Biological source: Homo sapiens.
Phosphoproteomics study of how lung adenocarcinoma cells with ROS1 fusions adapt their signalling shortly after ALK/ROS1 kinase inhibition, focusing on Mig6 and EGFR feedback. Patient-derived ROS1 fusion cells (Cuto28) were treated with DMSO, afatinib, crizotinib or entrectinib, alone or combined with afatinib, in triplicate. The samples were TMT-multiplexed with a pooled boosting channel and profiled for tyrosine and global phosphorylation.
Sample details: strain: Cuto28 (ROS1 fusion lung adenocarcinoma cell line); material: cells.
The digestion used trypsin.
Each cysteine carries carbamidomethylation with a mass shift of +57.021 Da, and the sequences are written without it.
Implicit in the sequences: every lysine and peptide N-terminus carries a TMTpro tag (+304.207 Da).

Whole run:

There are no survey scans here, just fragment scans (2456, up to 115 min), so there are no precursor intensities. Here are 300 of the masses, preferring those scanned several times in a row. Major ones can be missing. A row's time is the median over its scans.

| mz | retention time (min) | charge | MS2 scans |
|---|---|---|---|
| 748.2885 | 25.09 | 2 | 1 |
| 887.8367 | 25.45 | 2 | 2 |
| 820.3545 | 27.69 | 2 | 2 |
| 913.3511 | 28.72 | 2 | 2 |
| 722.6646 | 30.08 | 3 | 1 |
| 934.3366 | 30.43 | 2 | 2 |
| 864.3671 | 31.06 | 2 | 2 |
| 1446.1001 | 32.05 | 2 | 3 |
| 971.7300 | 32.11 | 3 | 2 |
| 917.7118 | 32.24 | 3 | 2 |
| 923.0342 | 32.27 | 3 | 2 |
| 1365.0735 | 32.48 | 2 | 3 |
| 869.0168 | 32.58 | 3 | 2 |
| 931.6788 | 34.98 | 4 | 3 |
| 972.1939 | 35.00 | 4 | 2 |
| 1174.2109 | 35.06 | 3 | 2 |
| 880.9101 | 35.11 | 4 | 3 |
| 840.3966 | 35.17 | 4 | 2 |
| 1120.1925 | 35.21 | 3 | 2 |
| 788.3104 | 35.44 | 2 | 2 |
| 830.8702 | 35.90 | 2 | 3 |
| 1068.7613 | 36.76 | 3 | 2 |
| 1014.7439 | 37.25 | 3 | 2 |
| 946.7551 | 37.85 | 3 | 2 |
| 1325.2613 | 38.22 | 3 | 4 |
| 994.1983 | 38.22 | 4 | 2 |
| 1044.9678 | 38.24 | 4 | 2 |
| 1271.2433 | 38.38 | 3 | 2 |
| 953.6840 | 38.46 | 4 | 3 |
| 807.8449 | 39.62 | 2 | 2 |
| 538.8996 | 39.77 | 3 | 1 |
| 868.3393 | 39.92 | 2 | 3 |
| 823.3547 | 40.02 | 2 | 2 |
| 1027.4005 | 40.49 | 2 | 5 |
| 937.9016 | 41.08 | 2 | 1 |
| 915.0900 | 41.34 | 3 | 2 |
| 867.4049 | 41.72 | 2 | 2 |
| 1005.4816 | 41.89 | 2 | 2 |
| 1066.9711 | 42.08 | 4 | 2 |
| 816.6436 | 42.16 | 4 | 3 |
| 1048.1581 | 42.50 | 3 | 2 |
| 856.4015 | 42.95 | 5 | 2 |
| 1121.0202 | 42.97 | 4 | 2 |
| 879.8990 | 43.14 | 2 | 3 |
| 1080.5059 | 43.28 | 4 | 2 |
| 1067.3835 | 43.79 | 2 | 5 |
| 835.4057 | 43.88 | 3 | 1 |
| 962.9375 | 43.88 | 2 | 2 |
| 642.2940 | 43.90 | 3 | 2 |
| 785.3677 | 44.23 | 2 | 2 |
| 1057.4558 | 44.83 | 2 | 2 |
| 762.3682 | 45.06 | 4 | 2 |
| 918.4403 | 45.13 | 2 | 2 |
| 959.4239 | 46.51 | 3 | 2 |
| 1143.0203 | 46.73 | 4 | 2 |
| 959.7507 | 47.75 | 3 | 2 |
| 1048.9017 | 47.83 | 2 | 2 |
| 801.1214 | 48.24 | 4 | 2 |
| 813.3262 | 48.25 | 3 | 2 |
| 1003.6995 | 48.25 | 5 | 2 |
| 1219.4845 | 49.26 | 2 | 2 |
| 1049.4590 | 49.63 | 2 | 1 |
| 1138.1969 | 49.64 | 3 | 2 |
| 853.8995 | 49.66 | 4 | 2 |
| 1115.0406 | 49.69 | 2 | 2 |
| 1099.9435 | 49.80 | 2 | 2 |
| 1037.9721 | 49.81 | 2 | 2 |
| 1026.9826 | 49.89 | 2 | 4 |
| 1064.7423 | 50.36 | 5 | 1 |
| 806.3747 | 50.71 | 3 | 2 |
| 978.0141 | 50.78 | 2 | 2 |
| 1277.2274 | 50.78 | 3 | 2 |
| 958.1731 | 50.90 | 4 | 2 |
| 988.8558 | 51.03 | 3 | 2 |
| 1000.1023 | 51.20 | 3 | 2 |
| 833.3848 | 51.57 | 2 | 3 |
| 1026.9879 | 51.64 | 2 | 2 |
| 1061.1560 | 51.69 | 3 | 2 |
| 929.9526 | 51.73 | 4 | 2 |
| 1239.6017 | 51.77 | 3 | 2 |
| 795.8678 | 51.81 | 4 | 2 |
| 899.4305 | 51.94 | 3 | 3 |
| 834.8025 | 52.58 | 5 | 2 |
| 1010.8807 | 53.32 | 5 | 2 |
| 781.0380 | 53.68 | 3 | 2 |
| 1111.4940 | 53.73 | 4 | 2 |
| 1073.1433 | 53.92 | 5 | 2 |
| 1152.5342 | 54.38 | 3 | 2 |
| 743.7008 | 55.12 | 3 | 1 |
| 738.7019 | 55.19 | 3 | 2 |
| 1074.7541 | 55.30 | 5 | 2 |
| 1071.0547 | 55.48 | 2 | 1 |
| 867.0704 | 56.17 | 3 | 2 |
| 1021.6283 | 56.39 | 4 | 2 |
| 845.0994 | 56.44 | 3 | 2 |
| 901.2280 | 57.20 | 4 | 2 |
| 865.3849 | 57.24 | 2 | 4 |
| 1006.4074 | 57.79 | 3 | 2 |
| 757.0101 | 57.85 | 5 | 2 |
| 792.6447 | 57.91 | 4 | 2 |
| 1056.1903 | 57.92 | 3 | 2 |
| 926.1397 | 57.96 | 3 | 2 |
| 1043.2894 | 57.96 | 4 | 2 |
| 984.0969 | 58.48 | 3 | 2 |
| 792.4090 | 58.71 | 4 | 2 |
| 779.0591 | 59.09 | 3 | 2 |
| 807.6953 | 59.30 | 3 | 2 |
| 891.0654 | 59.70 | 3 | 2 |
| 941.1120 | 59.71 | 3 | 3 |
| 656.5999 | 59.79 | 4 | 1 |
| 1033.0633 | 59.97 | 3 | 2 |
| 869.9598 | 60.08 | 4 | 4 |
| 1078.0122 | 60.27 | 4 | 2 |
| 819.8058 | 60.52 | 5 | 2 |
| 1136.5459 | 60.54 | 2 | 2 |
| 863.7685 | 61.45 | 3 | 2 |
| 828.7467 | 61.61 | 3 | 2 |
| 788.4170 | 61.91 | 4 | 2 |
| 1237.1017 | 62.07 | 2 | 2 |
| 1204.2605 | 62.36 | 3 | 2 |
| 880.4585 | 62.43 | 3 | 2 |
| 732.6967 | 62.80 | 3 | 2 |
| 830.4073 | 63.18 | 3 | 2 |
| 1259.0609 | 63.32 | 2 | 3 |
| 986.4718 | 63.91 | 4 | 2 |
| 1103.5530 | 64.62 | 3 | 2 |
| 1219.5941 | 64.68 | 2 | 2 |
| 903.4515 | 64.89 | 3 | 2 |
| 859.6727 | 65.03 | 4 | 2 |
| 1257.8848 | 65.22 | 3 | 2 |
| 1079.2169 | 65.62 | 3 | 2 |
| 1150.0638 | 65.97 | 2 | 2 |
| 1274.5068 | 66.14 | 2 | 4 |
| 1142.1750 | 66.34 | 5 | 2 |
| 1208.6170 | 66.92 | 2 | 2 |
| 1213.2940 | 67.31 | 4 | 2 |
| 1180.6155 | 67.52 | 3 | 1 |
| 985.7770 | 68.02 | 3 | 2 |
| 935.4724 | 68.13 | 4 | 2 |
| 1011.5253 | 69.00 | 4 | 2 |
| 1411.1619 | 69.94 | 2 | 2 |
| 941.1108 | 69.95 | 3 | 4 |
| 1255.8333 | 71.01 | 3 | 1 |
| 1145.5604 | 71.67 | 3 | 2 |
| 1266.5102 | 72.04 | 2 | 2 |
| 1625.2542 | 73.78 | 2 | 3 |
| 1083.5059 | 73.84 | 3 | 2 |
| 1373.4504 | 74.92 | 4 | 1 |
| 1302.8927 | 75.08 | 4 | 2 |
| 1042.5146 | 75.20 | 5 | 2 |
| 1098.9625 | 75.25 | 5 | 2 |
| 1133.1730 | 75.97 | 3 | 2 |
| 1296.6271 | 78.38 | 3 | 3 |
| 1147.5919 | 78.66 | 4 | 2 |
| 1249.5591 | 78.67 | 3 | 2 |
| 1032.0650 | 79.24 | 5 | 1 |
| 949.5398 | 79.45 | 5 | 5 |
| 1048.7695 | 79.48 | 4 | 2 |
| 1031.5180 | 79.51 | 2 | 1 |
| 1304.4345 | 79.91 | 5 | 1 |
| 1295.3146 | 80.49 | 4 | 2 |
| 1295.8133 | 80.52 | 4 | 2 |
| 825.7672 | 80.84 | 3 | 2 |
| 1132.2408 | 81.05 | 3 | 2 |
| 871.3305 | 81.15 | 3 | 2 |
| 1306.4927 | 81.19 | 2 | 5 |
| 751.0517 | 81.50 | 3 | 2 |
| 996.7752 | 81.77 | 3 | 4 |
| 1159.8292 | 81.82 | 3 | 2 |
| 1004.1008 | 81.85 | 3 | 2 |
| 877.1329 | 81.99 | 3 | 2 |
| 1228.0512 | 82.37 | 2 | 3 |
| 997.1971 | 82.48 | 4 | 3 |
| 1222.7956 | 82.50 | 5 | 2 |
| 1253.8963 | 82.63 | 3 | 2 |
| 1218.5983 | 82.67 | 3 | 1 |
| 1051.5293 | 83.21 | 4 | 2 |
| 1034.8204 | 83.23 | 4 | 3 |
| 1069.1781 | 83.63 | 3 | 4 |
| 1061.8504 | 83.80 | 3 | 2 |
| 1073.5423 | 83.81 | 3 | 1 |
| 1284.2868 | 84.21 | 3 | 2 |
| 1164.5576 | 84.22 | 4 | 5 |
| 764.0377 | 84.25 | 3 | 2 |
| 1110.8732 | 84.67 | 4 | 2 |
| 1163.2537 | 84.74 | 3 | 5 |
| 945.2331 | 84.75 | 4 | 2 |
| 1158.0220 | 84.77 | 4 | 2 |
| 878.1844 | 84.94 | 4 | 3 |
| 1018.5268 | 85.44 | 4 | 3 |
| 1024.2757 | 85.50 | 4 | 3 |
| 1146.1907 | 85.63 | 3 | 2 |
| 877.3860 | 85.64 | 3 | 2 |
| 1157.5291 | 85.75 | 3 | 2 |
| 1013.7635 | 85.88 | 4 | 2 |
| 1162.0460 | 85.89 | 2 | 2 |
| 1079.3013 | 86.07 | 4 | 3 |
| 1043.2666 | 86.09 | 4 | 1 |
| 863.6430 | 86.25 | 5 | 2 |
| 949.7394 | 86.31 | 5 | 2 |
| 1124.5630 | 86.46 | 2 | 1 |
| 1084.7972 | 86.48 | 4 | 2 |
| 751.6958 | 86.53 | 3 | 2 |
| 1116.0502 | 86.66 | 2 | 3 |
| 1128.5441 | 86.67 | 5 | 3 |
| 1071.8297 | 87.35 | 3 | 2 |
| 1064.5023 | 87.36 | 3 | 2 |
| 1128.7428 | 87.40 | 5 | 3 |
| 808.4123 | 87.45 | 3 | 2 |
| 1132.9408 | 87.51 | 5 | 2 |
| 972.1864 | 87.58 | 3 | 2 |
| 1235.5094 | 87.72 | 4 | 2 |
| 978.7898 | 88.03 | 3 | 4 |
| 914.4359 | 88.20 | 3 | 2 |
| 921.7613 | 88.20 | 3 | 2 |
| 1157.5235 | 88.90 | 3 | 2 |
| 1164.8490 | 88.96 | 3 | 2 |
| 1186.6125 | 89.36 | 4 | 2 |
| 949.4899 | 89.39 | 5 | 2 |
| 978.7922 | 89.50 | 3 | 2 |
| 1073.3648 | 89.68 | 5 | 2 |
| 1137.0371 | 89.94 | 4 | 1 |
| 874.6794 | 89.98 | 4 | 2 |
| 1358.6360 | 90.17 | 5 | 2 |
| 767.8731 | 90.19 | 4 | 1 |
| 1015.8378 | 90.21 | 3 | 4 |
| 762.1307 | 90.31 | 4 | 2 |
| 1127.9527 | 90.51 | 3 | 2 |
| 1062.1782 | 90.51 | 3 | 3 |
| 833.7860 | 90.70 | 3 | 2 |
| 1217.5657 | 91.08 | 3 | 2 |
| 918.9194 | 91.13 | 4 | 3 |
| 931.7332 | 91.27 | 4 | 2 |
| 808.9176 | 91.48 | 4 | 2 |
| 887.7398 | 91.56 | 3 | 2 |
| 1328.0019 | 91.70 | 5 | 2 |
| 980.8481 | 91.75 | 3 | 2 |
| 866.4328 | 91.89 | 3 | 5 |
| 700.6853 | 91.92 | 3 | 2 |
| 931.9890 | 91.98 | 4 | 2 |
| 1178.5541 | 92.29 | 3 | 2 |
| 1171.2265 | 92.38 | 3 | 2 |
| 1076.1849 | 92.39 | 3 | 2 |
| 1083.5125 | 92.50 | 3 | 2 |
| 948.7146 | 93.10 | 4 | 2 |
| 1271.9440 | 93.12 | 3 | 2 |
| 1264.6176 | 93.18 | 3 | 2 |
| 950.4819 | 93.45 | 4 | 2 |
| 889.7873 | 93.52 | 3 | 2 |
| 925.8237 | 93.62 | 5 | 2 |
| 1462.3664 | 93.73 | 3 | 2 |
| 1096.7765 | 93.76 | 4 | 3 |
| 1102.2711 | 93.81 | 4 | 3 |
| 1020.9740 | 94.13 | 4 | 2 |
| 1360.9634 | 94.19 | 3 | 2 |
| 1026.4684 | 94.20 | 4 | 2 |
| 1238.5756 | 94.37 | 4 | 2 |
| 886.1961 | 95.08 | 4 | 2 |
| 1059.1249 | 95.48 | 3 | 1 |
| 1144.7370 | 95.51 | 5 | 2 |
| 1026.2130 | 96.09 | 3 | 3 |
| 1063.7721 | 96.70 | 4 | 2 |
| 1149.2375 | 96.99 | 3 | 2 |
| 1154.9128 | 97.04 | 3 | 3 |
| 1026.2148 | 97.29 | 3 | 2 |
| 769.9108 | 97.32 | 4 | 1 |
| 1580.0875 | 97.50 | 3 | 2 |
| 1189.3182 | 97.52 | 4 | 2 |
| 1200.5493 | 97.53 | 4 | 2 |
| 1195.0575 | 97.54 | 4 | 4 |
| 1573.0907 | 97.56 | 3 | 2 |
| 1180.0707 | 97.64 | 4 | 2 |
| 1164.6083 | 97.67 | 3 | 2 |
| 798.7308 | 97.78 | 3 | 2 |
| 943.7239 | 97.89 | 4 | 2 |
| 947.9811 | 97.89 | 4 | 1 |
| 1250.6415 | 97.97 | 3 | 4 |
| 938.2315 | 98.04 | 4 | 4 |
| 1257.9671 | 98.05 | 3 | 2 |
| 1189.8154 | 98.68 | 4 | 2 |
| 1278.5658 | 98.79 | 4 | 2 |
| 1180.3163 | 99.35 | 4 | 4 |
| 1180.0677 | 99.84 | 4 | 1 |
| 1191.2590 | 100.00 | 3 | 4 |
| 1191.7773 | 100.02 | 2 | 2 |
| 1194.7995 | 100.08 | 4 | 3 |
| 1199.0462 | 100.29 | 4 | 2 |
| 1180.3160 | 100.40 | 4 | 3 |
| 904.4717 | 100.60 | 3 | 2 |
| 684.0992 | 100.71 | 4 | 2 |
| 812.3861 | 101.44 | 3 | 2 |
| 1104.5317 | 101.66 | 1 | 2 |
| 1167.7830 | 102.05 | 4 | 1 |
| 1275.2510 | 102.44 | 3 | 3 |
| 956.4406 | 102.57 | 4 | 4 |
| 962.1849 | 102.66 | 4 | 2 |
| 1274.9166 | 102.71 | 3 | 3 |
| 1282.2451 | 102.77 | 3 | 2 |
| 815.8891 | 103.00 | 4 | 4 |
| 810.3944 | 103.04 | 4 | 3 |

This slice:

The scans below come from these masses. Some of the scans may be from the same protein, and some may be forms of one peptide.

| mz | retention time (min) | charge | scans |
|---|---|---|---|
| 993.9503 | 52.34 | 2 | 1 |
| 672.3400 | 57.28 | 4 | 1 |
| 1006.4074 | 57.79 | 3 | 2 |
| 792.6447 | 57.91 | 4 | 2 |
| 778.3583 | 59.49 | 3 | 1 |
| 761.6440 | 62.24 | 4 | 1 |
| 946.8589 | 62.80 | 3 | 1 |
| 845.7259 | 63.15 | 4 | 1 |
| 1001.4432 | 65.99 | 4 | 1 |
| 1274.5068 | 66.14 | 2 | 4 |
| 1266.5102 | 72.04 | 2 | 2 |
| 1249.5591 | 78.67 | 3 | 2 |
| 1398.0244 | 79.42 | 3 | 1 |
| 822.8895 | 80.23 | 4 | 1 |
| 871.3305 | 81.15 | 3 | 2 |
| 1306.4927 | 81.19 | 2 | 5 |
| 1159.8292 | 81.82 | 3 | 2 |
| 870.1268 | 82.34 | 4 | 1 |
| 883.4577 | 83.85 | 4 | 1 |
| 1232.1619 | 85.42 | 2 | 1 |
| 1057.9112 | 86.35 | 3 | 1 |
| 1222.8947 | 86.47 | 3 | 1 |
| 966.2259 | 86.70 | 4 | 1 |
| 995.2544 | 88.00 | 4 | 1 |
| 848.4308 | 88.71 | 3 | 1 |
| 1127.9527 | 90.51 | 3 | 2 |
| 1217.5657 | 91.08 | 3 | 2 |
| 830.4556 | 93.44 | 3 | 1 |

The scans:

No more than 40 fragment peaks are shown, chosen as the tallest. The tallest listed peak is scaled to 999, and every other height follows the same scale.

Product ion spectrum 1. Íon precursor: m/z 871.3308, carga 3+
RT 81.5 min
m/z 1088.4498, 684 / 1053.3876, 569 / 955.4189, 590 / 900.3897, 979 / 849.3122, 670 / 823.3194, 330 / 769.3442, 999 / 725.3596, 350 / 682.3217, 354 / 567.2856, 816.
Interpreted peaks: y5 (567.2856), y6 +D (682.3217), y7 +S (769.3442), y8 +M (900.3897), y10 +GM (1088.4498), b6 (1053.3876), b4-H3PO4 (725.3596), b6-H3PO4 (955.4189)
Suggested sequence: S[Phospho]MGYDDLDY[Phospho]GMMSDYGTAR
Estimated confidence: fair
Alternative assignments: SMGY[Phospho]DDLDY[Phospho]GMMSDYGTAR - speculative
Protein: Catenin delta-1 (CTNND1, O60716)

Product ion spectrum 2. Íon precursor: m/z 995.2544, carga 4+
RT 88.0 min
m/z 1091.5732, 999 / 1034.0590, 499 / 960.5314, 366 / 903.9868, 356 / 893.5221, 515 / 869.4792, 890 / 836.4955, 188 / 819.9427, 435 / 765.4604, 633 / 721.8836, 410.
Interpreted peaks: y3 +WQK (765.4604), y4 +A (836.4955), y5 +G (893.5221), b6++ (721.8836), b8++ +PV (819.9427), b9++ +V (869.4792), b12++ +SIE (1034.0590), b13++ +D (1091.5732), b10-H2O++ (903.9868), b11-H2O++ (960.5314)
Suggested sequence: SFIKDY[Phospho]PVVSIEDPFDQDDWGAWQK
Estimated confidence: good
Protein: Alpha-enolase (ENO1, P06733)

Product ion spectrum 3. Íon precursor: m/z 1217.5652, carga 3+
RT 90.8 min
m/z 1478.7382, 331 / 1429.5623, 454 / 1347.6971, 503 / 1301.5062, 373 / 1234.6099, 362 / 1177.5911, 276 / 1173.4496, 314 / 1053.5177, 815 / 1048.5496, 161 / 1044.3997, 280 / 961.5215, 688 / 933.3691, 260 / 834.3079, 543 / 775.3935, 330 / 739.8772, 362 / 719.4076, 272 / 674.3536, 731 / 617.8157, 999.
Interpreted peaks: y6 (834.3079), y7 +V (933.3691), b6 (961.5215), b7 +S (1048.5496), b8 +E (1177.5911), b9 +G (1234.6099), b10 +L (1347.6971), b11 +M (1478.7382), y8-H2O (1044.3997), y9-NH3 (1173.4496), y10-NH3 (1301.5062), y11-NH3 (1429.5623)
Suggested sequence: VAEDLESEGLMAEEVQAVQQQEVY[Phospho]GMMPR
Estimated confidence: good
Protein: Spectrin alpha chain, non-erythrocytic 1 (SPTAN1, Q13813)

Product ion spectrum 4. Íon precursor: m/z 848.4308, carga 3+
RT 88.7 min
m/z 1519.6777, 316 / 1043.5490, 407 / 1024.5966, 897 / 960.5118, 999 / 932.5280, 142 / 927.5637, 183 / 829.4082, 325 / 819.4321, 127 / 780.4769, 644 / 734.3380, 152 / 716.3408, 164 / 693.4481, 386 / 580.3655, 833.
Interpreted peaks: y2 +EK (580.3655), y3 +L (693.4481), y4 +S (780.4769), y6 +PF (1024.5966), b3 +Y[Phospho]VS (734.3380), b5 +LI (960.5118), b9 (1519.6777), b3-H2O (716.3408), b4-H2O (829.4082), b6-H2O (1043.5490)
Suggested sequence: Y[Phospho]VSLITSY[Phospho]QPFSLEK
Estimated confidence: tentative
Alternative assignments: Y[Phospho]VSLITS[Phospho]YQPFSLEK - speculative; Y[Phospho]VSLIT[Phospho]SYQPFSLEK - speculative
Protein: Interferon gamma receptor 1 (IFNGR1, P15260)

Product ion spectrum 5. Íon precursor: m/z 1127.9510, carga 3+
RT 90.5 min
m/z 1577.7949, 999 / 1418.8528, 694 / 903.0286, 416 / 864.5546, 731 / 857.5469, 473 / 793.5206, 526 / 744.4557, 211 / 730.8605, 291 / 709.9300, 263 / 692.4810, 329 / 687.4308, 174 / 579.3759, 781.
Interpreted peaks: y2 +QK (579.3759), y4 +TL (793.5206), y5 +A (864.5546), y11 (1418.8528), y11++ (709.9300), y15++ (903.0286), b4 (687.4308), b5 +G (744.4557), b6 +I (857.5469), b12 (1577.7949)
Suggested sequence: IPTAGIY[Phospho]GASYVPFAAPATATIATLQK
Estimated confidence: tentative
Alternative assignments: IPTAGIYGASY[Phospho]VPFAAPATATIATLQK - speculative; IPTAGIYGAS[Phospho]YVPFAAPATATIATLQK - speculative
Protein: RNA-binding protein 47 (RBM47, A0AV96)

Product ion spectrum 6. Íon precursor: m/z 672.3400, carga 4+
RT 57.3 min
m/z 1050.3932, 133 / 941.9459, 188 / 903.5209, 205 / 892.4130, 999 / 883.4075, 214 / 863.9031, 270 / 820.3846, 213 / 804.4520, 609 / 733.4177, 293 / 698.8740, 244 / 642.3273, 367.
Interpreted peaks: y8++ (642.3273), y9++ +I (698.8740), y10++ +Y[Phospho] (820.3846), y11++ +S (863.9031), y12++ +G (892.4130), y13++ +V (941.9459), b5 (733.4177), b6 +A (804.4520), b7 +V (903.5209), y12-H2O++ (883.4075)
Suggested sequence: GVNTGAVGSY[Phospho]IYDRDPEGK
Estimated confidence: fair
Alternative assignments: GVNTGAVGSYIY[Phospho]DRDPEGK - speculative
Protein: Cysteine-rich protein 2 (CRIP2, P52943)

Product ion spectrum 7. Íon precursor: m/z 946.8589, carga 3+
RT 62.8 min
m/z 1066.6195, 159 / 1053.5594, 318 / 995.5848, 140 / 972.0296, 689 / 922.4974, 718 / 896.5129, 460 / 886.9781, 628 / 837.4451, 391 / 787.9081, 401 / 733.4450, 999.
Interpreted peaks: y4 (733.4450), y5 +Y (896.5129), y6 +V (995.5848), y7 +A (1066.6195), b8++ (787.9081), b9++ +V (837.4451), b10++ +V (886.9781), b11++ +A (922.4974), b12++ +V (972.0296), b13++ +Y (1053.5594)
Suggested sequence: VKPPEGY[Phospho]DVVAVYPNAK
Estimated confidence: good
Protein: PDZ and LIM domain protein 4 (PDLIM4, P50479)

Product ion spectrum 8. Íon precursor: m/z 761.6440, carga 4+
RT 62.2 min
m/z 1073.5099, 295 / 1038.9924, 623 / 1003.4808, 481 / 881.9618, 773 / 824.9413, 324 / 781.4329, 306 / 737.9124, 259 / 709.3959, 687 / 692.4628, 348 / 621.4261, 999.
Interpreted peaks: y3 +GLK (621.4261), y4 +A (692.4628), b10++ (709.3959), b11++ +G (737.9124), b12++ +S (781.4329), b13++ +S (824.9413), b14++ +N (881.9618), b15++ +Y[Phospho] (1003.4808), b16++ +A (1038.9924), b17-H2O++ (1073.5099)
Suggested sequence: SVFMPRPQAVGSSNY[Phospho]ASTSAGLK
Estimated confidence: good
Protein: BRISC complex subunit Abraxas 2 (ABRAXAS2, Q15018)

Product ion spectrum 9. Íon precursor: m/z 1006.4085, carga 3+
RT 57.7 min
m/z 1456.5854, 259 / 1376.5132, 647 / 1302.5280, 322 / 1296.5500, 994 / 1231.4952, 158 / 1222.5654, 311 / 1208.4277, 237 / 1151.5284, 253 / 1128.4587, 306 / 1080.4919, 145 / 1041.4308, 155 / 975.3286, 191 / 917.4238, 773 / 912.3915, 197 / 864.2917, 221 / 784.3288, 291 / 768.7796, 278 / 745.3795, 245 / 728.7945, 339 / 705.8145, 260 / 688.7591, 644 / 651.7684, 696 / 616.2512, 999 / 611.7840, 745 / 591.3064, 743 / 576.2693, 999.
Interpreted peaks: y6 (864.2917), y9 +SEQ (1208.4277), y11 +PA (1376.5132), y11++ (688.7591), y12++ +C (768.7796), b4 (591.3064), b6 +PG (745.3795), b8 +GD (917.4238), b9 +Y (1080.4919), b10 +A (1151.5284), b11 +A (1222.5654), y7-NH3 (975.3286)
Suggested sequence: DGGGPGGDYAAMGACPASEQGY[Phospho]EEMR
Estimated confidence: fair
Alternative assignments: DGGGPGGDYAAMGACPAS[Phospho]EQGYEEMR - speculative
Protein: Receptor tyrosine-protein kinase erbB-3 (ERBB3, P21860)

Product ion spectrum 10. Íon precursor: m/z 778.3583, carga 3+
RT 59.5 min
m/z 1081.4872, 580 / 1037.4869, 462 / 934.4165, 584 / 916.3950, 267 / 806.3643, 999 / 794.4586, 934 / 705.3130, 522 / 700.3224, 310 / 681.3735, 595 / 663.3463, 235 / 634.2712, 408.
Interpreted peaks: y5 (634.2712), y6 +A (705.3130), y7 +T (806.3643), y8 +Q (934.4165), y9 +F (1081.4872), b4 (681.3735), b5 +L (794.4586), b6 +Y[Phospho] (1037.4869), y8-H2O (916.3950)
Suggested sequence: STSTLY[Phospho]SQFQTAESENR
Estimated confidence: good
Protein: Myotubularin-related protein 5 (SBF1, O95248)

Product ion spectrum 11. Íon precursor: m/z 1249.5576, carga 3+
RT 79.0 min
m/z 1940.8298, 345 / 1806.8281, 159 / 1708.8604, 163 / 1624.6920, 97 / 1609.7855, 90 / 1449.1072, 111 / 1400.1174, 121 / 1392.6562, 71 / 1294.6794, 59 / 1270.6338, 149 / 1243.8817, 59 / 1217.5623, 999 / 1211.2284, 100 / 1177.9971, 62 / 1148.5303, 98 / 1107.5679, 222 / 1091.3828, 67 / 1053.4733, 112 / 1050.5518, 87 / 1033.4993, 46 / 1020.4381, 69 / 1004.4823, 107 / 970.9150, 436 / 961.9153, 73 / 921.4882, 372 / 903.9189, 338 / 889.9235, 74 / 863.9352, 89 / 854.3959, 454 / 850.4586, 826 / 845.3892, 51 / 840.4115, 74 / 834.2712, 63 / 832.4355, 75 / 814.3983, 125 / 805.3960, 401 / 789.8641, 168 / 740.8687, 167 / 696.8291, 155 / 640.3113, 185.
Interpreted peaks: y5 (640.3113), y7 +PL (850.4586), y8 +A (921.4882), y9 +W (1107.5679), y10 +Y (1270.6338), y15 (1940.8298), y15++ (970.9150), y19++ (1177.9971), b5 (1033.4993), b6 +D (1148.5303), b8 +MI (1392.6562), b8++ (696.8291), b10++ +GE (789.8641), b12 +EV (1806.8281), b12++ (903.9189), b15++ +PSD (1053.4733), b20++ (1449.1072), y7-H2O (832.4355), y12-NH3 (1624.6920), y15-H2O++ (961.9153), b6-H3PO4 (1050.5518), b8-H3PO4 (1294.6794), b10-H3PO4++ (740.8687), b11-H3PO4 (1609.7855), b11-H3PO4++ (805.3960), b11-H2O++ (845.3892), b12-H3PO4 (1708.8604), b15-H3PO4++ (1004.4823), b20-H3PO4++ (1400.1174), precursor-NH3+++ (1243.8817), internal PSDQY[Phospho]Y (834.2712)
Suggested sequence: LRS[Phospho]YEDMIGEEVPSDQY[Phospho]YWAPLAQHER
Estimated confidence: fair
Alternative assignments: LRS[Phospho]YEDMIGEEVPSDQYY[Phospho]WAPLAQHER - speculative
Protein: Catenin delta-1 (CTNND1, O60716)

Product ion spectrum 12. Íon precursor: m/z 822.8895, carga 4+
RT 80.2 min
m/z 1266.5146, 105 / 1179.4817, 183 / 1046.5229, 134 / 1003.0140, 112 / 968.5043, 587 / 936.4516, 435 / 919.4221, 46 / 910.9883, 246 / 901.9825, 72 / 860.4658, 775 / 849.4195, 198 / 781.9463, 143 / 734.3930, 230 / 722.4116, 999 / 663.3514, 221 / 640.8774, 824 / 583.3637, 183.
Interpreted peaks: y5 (663.3514), y6 +A (734.3930), y7 +D (849.4195), y8 +S (936.4516), y9 +Y[Phospho] (1179.4817), y10 +S (1266.5146), b4++ (583.3637), b5++ +D (640.8774), b6++ +Y (722.4116), b8++ +FE (860.4658), b9++ +T (910.9883), b10++ +D (968.5043), y8-NH3 (919.4221), b9-H2O++ (901.9825), b11-H2O++ (1003.0140), b12-H2O++ (1046.5229)
Suggested sequence: WKLEDYFETDSSY[Phospho]SDANNFIR
Estimated confidence: fair
Alternative assignments: WKLEDYFETDSS[Phospho]YSDANNFIR - speculative; WKLEDYFETDS[Phospho]SYSDANNFIR - speculative
Protein: Tyrosine-protein kinase FRK (FRK, P42685)

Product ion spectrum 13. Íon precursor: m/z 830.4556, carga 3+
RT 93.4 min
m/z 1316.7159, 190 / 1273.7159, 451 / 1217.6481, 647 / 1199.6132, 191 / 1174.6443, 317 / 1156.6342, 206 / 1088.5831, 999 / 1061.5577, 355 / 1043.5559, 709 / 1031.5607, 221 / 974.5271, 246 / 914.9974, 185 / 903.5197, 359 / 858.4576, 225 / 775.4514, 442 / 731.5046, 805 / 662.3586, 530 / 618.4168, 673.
Interpreted peaks: y5 (662.3586), y6 +L (775.4514), y7 +Q (903.5197), y8 +Q (1031.5607), y9 +G (1088.5831), b3 +ITV (618.4168), b4 +L (731.5046), b5 +Y[Phospho] (974.5271), b6 +S (1061.5577), b7 +L (1174.6443), b8 +V (1273.7159), y10-NH3 (1199.6132), b6-H2O (1043.5559), b7-H2O (1156.6342)
Suggested sequence: ITVLY[Phospho]SLVQGQQLNPYLR
Estimated confidence: firm
Protein: Ubiquitin-protein ligase E3A (UBE3A, Q05086)

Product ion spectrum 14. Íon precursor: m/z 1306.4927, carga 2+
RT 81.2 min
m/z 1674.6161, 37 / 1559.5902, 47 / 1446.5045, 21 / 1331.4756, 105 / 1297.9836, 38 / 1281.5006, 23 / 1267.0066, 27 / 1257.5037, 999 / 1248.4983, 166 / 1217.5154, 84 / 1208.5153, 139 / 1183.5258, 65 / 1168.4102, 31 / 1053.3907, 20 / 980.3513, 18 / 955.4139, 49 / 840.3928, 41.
Interpreted peaks: y8 (980.3513), y10 +GM (1168.4102), y11 +Y (1331.4756), y12 +D (1446.5045), y13 +L (1559.5902), y14 +D (1674.6161), b6 (1053.3907), b8 +LD (1281.5006), b5-H3PO4 (840.3928), b6-H3PO4 (955.4139), b8-H3PO4 (1183.5258), precursor-H3PO4++ (1257.5037), precursor-NH3++ (1297.9836)
Suggested sequence: S[Phospho]MGYDDLDYGMMSDY[Phospho]GTAR
Estimated confidence: good
Protein: Catenin delta-1 (CTNND1, O60716)

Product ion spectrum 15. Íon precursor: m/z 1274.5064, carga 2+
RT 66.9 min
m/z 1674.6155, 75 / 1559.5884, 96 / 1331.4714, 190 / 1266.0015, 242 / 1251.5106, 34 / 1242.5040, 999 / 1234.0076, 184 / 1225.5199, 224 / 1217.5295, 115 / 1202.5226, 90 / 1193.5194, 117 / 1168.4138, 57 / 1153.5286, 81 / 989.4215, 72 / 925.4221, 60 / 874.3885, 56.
Relative to scan 14, this peptide measures about 63.97 Da lighter. Shared peaks include that scan's y10, y11, y13 and y14. Moved by the same mass: that scan's b6 to 989.4215, b8 to 1217.5295.
Interpreted peaks: y10 (1168.4138), y11 +Y (1331.4714), y13 +LD (1559.5884), y14 +D (1674.6155), b5 (874.3885), b6 +D (989.4215), b8 +LD (1217.5295), b6-CH4SO (925.4221), b8-CH4SO (1153.5286), precursor-H3PO4++ (1225.5199), precursor-CH4SO++ (1242.5040), precursor-NH3++ (1266.0015)
Suggested sequence: SM[Oxidation]GYDDLDYGMMSDY[Phospho]GTAR
Estimated confidence: tentative
Protein: Catenin delta-1 (CTNND1, O60716), if the peptide is right

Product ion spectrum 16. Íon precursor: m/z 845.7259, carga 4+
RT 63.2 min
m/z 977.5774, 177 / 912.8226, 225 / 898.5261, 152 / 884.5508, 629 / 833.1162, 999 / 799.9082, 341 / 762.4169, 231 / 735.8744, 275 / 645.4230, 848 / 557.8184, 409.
Interpreted peaks: y3 +PPK (645.4230), y6 +PAA (884.5508), b6 (977.5774), b7++ +H (557.8184), b9++ +IY[Phospho] (735.8744), b10++ +Q (799.9082), internal PVGKPD (898.5261)
Suggested sequence: FLIGNQHIY[Phospho]QPVGKPDPAAPPK
Estimated confidence: good
Protein: a variant or close relative of Focal adhesion kinase 1 (PTK2, Q05397)

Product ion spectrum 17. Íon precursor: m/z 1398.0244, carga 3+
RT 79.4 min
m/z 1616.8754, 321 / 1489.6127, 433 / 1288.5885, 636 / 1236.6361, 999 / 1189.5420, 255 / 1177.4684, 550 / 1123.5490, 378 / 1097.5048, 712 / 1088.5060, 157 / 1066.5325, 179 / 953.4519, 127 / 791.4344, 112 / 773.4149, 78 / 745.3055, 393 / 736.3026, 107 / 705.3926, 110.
Interpreted peaks: y10 (1177.4684), y14 (1489.6127), y14++ (745.3055), y22++ (1097.5048), y24++ +PS (1189.5420), y26++ +PT (1288.5885), b7 (953.4519), b8 +I (1066.5325), b9 +G (1123.5490), b10 +I (1236.6361), b14 (1616.8754), y14-H2O++ (736.3026), y22-H2O++ (1088.5060)
Suggested sequence: ENSGSSSIGIPIAVPTPSPPTIGPAAPGSAPGSQY[Phospho]GTMTR
Estimated confidence: tentative
Protein: Isoform 3 of Abl interactor 1 (ABI1, Q8IZP0-3), if the peptide is right

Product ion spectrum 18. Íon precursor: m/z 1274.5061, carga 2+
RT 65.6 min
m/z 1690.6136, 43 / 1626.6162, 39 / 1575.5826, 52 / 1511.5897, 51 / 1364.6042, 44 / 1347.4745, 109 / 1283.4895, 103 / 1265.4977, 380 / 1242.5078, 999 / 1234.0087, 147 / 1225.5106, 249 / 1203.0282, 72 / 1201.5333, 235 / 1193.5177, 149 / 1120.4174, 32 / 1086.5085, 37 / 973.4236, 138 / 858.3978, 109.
Interpreted peaks: y11 (1347.4745), y13 +LD (1575.5826), y14 +D (1690.6136), b5 (858.3978), b6 +D (973.4236), b7 +L (1086.5085), b8 +D (1201.5333), b9 +Y (1364.6042), y10-CH4SO (1120.4174), y13-CH4SO (1511.5897), y14-CH4SO (1626.6162), precursor-H3PO4++ (1225.5106), precursor-CH4SO++ (1242.5078), precursor-H2O++ (1265.4977)
Suggested sequence: SMGYDDLDYGM[Oxidation]MSDY[Phospho]GTAR
Estimated confidence: fair
Alternative assignments: SMGYDDLDY[Phospho]GM[Oxidation]MSDYGTAR - speculative
Protein: Catenin delta-1 (CTNND1, O60716)

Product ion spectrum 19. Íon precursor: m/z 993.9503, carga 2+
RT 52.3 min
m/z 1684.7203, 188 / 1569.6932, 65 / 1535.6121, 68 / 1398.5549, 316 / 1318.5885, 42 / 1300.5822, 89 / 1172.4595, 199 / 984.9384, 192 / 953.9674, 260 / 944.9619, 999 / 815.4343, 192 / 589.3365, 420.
Interpreted peaks: y9 (1172.4595), y11 +PE (1398.5549), y12 +H (1535.6121), b2 +FH (589.3365), b4 +PE (815.4343), b10 (1569.6932), b11 +D (1684.7203), precursor-H3PO4++ (944.9619), precursor-H2O++ (984.9384)
Suggested sequence: FHPEPY[Phospho]GLEDDQR
Estimated confidence: good
Protein: Catenin delta-1 (CTNND1, O60716)

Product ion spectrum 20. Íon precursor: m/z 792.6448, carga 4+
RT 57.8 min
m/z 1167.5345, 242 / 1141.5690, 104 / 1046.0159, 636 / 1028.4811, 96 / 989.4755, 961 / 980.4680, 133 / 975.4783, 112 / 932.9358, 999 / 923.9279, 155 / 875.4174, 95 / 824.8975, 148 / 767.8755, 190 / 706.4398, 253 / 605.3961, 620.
Interpreted peaks: y3 +GPK (605.3961), y4 +T (706.4398), b6 (1028.4811), b7 +L (1141.5690), b10++ +HQQ (767.8755), b11++ +N (824.8975), b12++ +T (875.4174), b13++ +D (932.9358), b14++ +L (989.4755), b15++ +I (1046.0159), b16++ +Y[Phospho] (1167.5345), b13-H2O++ (923.9279), b14-H2O++ (980.4680)
Suggested sequence: NTDYTELHQQNTDLIY[Phospho]QTGPK
Estimated confidence: firm
Protein: Golgin subfamily A member 5 (GOLGA5, Q8TBA6)

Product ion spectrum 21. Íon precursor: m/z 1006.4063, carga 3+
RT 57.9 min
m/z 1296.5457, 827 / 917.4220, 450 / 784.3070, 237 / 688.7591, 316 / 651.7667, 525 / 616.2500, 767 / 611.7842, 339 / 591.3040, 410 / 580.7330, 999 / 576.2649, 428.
Interpreted peaks: y11 (1296.5457), b4 (591.3040), b8 (917.4220), y14-NH3++ (784.3070)
Suggested sequence: DGGGPGGDY[Phospho]AAMGACPASEQGYEEMR
Estimated confidence: tentative
Alternative assignments: DGGGPGGDYAAMGACPASEQGY[Phospho]EEMR - speculative
Protein: Receptor tyrosine-protein kinase erbB-3 (ERBB3, P21860), if the peptide is right

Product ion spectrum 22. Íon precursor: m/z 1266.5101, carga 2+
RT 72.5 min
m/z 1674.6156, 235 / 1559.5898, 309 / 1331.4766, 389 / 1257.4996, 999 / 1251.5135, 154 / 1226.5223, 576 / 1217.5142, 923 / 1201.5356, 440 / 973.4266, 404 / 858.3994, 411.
Interpreted peaks: y11 (1331.4766), y13 +LD (1559.5898), y14 +D (1674.6156), b5 (858.3994), b6 +D (973.4266), b8 +LD (1201.5356), precursor-H3PO4++ (1217.5142), precursor-H2O++ (1257.4996)
Suggested sequence: SMGYDDLDYGMMSDY[Phospho]GTAR
Estimated confidence: tentative
Alternative assignments: SMGYDDLDY[Phospho]GMMSDYGTAR - speculative
Protein: Catenin delta-1 (CTNND1, O60716), if the peptide is right

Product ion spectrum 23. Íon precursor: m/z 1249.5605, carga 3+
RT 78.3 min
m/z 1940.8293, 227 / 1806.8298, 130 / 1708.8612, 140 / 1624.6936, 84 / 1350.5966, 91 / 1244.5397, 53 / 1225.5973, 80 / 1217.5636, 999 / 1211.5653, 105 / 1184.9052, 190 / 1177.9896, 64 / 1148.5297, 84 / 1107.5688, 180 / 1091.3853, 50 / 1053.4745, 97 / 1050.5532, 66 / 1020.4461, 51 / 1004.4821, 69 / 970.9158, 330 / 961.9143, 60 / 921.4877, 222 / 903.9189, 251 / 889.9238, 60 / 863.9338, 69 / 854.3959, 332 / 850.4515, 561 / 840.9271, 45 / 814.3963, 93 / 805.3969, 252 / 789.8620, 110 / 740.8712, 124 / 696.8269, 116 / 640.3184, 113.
Interpreted peaks: y5 (640.3184), y7 +PL (850.4515), y8 +A (921.4877), y9 +W (1107.5688), y10 +Y[Phospho] (1350.5966), y15 (1940.8293), y15++ (970.9158), y16++ +V (1020.4461), b6 (1148.5297), b8++ +MI (696.8269), b10++ +GE (789.8620), b12 +EV (1806.8298), b12++ (903.9189), b15++ +PSD (1053.4745), y12-NH3 (1624.6936), y15-H2O++ (961.9143), b6-H3PO4 (1050.5532), b10-H3PO4++ (740.8712), b11-H3PO4++ (805.3969), b12-H3PO4 (1708.8612), b15-H3PO4++ (1004.4821)
Suggested sequence: LRS[Phospho]YEDMIGEEVPSDQYY[Phospho]WAPLAQHER
Estimated confidence: fair
Alternative assignments: LRS[Phospho]YEDMIGEEVPSDQY[Phospho]YWAPLAQHER - speculative
Protein: Catenin delta-1 (CTNND1, O60716)

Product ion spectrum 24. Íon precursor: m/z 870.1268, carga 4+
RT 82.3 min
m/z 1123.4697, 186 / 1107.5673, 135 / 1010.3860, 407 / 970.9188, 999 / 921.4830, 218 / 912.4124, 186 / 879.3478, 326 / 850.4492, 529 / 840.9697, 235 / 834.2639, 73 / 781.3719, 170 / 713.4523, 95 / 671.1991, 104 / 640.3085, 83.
Interpreted peaks: y5 (640.3085), y7 +PL (850.4492), y8 +A (921.4830), y9 +W (1107.5673), y15++ (970.9188), b4 (879.3478), b5 +M (1010.3860), b6 +I (1123.4697), b4-H3PO4 (781.3719), b5-H3PO4 (912.4124), internal PSDQY[Phospho]Y (834.2639)
Suggested sequence: S[Phospho]YEDMIGEEVPSDQY[Phospho]YWAPLAQHER
Estimated confidence: speculative
Alternative assignments: S[Phospho]YEDMIGEEVPSDQYY[Phospho]WAPLAQHER - speculative; SY[Phospho]EDMIGEEVPSDQY[Phospho]YWAPLAQHER - speculative; SY[Phospho]EDMIGEEVPSDQYY[Phospho]WAPLAQHER - speculative
Protein: Catenin delta-1 (CTNND1, O60716)

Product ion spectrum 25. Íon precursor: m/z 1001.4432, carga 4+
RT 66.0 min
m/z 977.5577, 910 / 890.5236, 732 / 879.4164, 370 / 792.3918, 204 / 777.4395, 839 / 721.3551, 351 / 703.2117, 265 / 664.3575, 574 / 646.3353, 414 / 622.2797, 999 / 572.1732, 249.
Interpreted peaks: y6 (622.2797), y7 +V (721.3551), y8 +A (792.3918), y9 +S (879.4164), b4 (664.3575), b5 +L (777.4395), b6 +L (890.5236), b7 +S (977.5577), internal PSSGY[Phospho] (572.1732), internal PSSGY[Phospho]M (703.2117)
Suggested sequence: GSQSLLSPSSGY[Phospho]MPMNQGNLGESCQESAVSGSSER
Estimated confidence: tentative
Protein: Receptor tyrosine-protein kinase erbB-3 (ERBB3, P21860), if the peptide is right

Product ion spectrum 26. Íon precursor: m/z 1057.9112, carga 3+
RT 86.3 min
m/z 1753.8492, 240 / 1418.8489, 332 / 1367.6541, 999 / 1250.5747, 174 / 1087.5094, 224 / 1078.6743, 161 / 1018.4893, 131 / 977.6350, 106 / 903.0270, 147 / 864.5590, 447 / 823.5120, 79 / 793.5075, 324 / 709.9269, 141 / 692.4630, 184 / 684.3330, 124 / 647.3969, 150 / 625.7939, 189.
Interpreted peaks: y3 +LQK (692.4630), y4 +T (793.5075), y6 +IA (977.6350), y7 +T (1078.6743), y11 (1418.8489), y11++ (709.9269), y15++ (903.0270), b4 (647.3969), b7 +Y[Phospho]GA (1018.4893), b10 +SYV (1367.6541), b14 (1753.8492), b8-H2O (1087.5094), b9-H2O (1250.5747)
Suggested sequence: TAGIY[Phospho]GASYVPFAAPATATIATLQK
Estimated confidence: good
Protein: RNA-binding protein 47 (RBM47, A0AV96)

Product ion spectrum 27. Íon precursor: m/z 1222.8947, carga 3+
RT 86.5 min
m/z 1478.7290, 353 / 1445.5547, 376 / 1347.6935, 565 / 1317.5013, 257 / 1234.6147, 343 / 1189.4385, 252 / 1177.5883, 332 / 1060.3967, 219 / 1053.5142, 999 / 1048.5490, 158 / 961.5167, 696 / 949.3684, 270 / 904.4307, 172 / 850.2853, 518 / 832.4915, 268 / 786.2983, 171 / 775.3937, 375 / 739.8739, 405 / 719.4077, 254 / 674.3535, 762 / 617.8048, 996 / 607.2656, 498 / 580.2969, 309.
Compared with scan 3, this peptide measures about 15.99 Da heavier. The peaks in common include scan 3's b6, b7, b8, b9, b10 and b11. Moved by the same mass: scan 3's y6 to 850.2853, y7 to 949.3684.
Interpreted peaks: y5 (607.2656), y6 +Y[Phospho] (850.2853), y7 +V (949.3684), b6 (961.5167), b7 +S (1048.5490), b8 +E (1177.5883), b9 +G (1234.6147), b10 +L (1347.6935), b11 +M (1478.7290), y6-CH4SO (786.2983), y8-H2O (1060.3967), y9-NH3 (1189.4385), y10-NH3 (1317.5013), y11-NH3 (1445.5547)
Suggested sequence: VAEDLESEGLMAEEVQAVQQQEVY[Phospho]GMM[Oxidation]PR
Estimated confidence: tentative
Alternative assignments: VAEDLESEGLMAEEVQAVQQQEVY[Phospho]GM[Oxidation]MPR - speculative
Protein: Spectrin alpha chain, non-erythrocytic 1 (SPTAN1, Q13813)

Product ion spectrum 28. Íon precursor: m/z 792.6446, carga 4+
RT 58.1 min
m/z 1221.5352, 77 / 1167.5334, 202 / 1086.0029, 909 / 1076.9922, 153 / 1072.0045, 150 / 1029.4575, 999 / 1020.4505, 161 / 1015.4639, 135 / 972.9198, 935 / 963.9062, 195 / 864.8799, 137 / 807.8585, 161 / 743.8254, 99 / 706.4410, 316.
Interpreted peaks: y4 (706.4410), b7 (1221.5352), b9++ +HQ (743.8254), b10++ +Q (807.8585), b11++ +N (864.8799), b13++ +TD (972.9198), b14++ +L (1029.4575), b15++ +I (1086.0029), b16++ +Y (1167.5334), b13-H2O++ (963.9062), b14-H2O++ (1020.4505), b15-H2O++ (1076.9922)
Suggested sequence: NTDY[Phospho]TELHQQNTDLIYQTGPK
Estimated confidence: good
Protein: Golgin subfamily A member 5 (GOLGA5, Q8TBA6)

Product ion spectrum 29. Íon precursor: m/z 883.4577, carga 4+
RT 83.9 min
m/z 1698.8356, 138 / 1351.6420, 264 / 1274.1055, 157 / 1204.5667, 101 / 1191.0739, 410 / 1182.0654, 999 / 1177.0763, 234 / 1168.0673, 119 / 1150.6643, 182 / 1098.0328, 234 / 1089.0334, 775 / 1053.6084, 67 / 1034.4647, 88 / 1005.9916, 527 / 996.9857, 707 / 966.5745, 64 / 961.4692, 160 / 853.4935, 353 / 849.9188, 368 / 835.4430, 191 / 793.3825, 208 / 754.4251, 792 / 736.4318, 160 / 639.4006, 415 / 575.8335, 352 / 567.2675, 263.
Interpreted peaks: y3 +TSK (639.4006), y4 +D (754.4251), y5 +V (853.4935), y6 +L (966.5745), y7 +S (1053.6084), y8 +P (1150.6643), y8++ (575.8335), b6 (1034.4647), b8 +VA (1204.5667), b9 +F (1351.6420), b11++ +PH (793.3825), b12 +L (1698.8356), b12++ (849.9188), b16++ (1005.9916), b18++ +PS (1098.0328), b19++ +W (1191.0739), b15-H2O++ (961.4692), b16-H2O++ (996.9857), b18-H2O++ (1089.0334), b19-H2O++ (1182.0654), b21-H2O++ (1274.1055)
Suggested sequence: AFPY[Phospho]GNVAFPHLPGSAPSWPSLVDTSK
Estimated confidence: firm
Protein: Pre-mRNA 3'-end-processing factor FIP1 (FIP1L1, Q6UN15)

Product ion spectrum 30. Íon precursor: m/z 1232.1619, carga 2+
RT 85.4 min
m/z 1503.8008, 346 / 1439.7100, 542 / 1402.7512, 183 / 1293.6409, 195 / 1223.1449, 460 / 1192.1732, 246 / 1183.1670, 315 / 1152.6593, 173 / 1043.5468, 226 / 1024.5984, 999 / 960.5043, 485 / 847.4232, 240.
Interpreted peaks: y6 (1024.5984), y7 +Q (1152.6593), y9 +SY (1402.7512), y10 +T (1503.8008), b4 (847.4232), b5 +I (960.5043), b9 (1439.7100), b6-H2O (1043.5468), b8-H2O (1293.6409), precursor-H3PO4++ (1183.1670), precursor-H2O++ (1223.1449)
Suggested sequence: Y[Phospho]VSLITSYQPFSLEK
Estimated confidence: good
Protein: Interferon gamma receptor 1 (IFNGR1, P15260)

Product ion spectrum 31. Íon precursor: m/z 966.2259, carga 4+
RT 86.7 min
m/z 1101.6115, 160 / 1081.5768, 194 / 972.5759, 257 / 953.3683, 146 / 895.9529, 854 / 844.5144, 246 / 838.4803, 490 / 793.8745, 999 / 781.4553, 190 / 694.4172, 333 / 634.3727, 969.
Interpreted peaks: y3 +WGK (694.4172), y4 +S (781.4553), y5 +G (838.4803), y7 +GW (1081.5768), y15++ (895.9529), b3 +SEI (634.3727), b5 +PL (844.5144), b6 +Q (972.5759), b7 +E (1101.6115)
Suggested sequence: SEIPLQEQNY[Phospho]LAVDSPPSGGGWAGWGSWGK
Estimated confidence: fair
Alternative assignments: SEIPLQEQNYLAVDS[Phospho]PPSGGGWAGWGSWGK - speculative
Protein: Protein NOXP20 (FAM114A1, Q8IWE2)

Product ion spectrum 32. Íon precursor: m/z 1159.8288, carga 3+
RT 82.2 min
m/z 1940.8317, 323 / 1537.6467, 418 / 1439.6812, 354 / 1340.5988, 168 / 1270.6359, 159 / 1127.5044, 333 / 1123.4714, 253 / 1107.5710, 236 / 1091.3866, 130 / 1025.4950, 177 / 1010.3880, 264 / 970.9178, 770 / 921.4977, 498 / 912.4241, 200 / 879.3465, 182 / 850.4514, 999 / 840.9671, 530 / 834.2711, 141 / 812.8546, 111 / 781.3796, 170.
Interpreted peaks: y7 (850.4514), y8 +A (921.4977), y9 +W (1107.5710), y10 +Y (1270.6359), y15 (1940.8317), y15++ (970.9178), b4 (879.3465), b5 +M (1010.3880), b6 +I (1123.4714), b10 (1537.6467), y12-NH3++ (812.8546), b6-H3PO4 (1025.4950), b9-H3PO4 (1340.5988), b10-H3PO4 (1439.6812), internal PSDQY[Phospho]Y (834.2711)
Suggested sequence: S[Phospho]YEDMIGEEVPSDQY[Phospho]YWAPLAQHER
Estimated confidence: fair
Alternative assignments: S[Phospho]YEDMIGEEVPSDQYY[Phospho]WAPLAQHER - speculative
Protein: Catenin delta-1 (CTNND1, O60716)

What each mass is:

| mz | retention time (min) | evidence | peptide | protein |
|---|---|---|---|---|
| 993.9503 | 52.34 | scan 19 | FHPEPY[Phospho]GLEDDQR | CTNND1 |
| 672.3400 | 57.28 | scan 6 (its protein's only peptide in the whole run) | GVNTGAVGSY[Phospho]IYDRDPEGK (site uncertain) | CRIP2 (rests on one peptide) |
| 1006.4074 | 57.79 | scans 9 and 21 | DGGGPGGDYAAMGACPASEQGY[Phospho]EEMR (site uncertain) | ERBB3 |
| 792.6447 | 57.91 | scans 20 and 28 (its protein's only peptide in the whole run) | NTDYTELHQQNTDLIY[Phospho]QTGPK | GOLGA5 (rests on one peptide) |
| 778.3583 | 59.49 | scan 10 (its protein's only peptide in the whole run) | STSTLY[Phospho]SQFQTAESENR | SBF1 (rests on one peptide) |
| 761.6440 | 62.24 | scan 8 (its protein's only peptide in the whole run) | SVFMPRPQAVGSSNY[Phospho]ASTSAGLK | ABRAXAS2 (rests on one peptide) |
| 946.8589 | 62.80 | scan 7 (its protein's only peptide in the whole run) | VKPPEGY[Phospho]DVVAVYPNAK | PDLIM4 (rests on one peptide) |
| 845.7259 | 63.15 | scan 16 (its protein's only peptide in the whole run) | FLIGNQHIY[Phospho]QPVGKPDPAAPPK | a variant or close relative of PTK2 (rests on one peptide) |
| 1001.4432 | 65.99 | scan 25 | GSQSLLSPSSGY[Phospho]MPMNQGNLGESCQESAVSGSSER (only a guess) | ERBB3, if the peptide is right |
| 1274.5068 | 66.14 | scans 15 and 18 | SMGYDDLDYGM[Oxidation]MSDY[Phospho]GTAR (site uncertain) | CTNND1 |
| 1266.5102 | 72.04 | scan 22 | SMGYDDLDYGMMSDY[Phospho]GTAR (only a guess) | CTNND1, if the peptide is right |
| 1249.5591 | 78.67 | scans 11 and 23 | LRS[Phospho]YEDMIGEEVPSDQYY[Phospho]WAPLAQHER (site uncertain) | CTNND1 |
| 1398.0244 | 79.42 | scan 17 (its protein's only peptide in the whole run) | ENSGSSSIGIPIAVPTPSPPTIGPAAPGSAPGSQY[Phospho]GTMTR (uncertain) | ABI1, if the peptide is right (rests on one peptide) |
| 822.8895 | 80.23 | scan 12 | WKLEDYFETDSSY[Phospho]SDANNFIR (site uncertain) | FRK |
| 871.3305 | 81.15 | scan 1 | S[Phospho]MGYDDLDY[Phospho]GMMSDYGTAR (site uncertain) | CTNND1 |
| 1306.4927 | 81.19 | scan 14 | S[Phospho]MGYDDLDYGMMSDY[Phospho]GTAR | CTNND1 |
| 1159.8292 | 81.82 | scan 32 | S[Phospho]YEDMIGEEVPSDQY[Phospho]YWAPLAQHER (site uncertain) | CTNND1 |
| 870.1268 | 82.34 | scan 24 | S[Phospho]YEDMIGEEVPSDQY[Phospho]YWAPLAQHER (site uncertain) | CTNND1 |
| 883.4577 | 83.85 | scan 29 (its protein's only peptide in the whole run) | AFPY[Phospho]GNVAFPHLPGSAPSWPSLVDTSK | FIP1L1 (rests on one peptide) |
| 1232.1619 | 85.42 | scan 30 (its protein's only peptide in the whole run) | Y[Phospho]VSLITSYQPFSLEK | IFNGR1 (rests on one peptide) |
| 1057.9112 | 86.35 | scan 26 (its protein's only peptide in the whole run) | TAGIY[Phospho]GASYVPFAAPATATIATLQK | RBM47 (rests on one peptide) |
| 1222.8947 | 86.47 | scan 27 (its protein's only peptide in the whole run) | VAEDLESEGLMAEEVQAVQQQEVY[Phospho]GMM[Oxidation]PR (site uncertain) | SPTAN1 (rests on one peptide) |
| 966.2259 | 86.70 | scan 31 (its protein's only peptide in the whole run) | SEIPLQEQNY[Phospho]LAVDSPPSGGGWAGWGSWGK (site uncertain) | FAM114A1 (rests on one peptide) |
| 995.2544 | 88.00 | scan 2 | SFIKDY[Phospho]PVVSIEDPFDQDDWGAWQK | ENO1 |
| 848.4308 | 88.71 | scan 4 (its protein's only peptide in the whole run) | Y[Phospho]VSLITSY[Phospho]QPFSLEK (site uncertain) | IFNGR1 (rests on one peptide) |
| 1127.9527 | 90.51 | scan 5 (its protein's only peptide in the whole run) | IPTAGIY[Phospho]GASYVPFAAPATATIATLQK (site uncertain) | RBM47 (rests on one peptide) |
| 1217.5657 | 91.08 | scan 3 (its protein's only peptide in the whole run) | VAEDLESEGLMAEEVQAVQQQEVY[Phospho]GMMPR | SPTAN1 (rests on one peptide) |
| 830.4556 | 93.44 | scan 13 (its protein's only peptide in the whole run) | ITVLY[Phospho]SLVQGQQLNPYLR | UBE3A (rests on one peptide) |

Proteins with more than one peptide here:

- Scans 1, 11, 14, 18, 19, 23, 24 and 32: 4 peptides of Catenin delta-1 (CTNND1, O60716). These scans cover residues 275-306 and 318-344 of its 968 residues. Scans 15 and 22 may belong here too.
- Scans 5 and 26: 2 peptides of RNA-binding protein 47 (RBM47, A0AV96). These scans cover residues 531-557 of its 593 residues.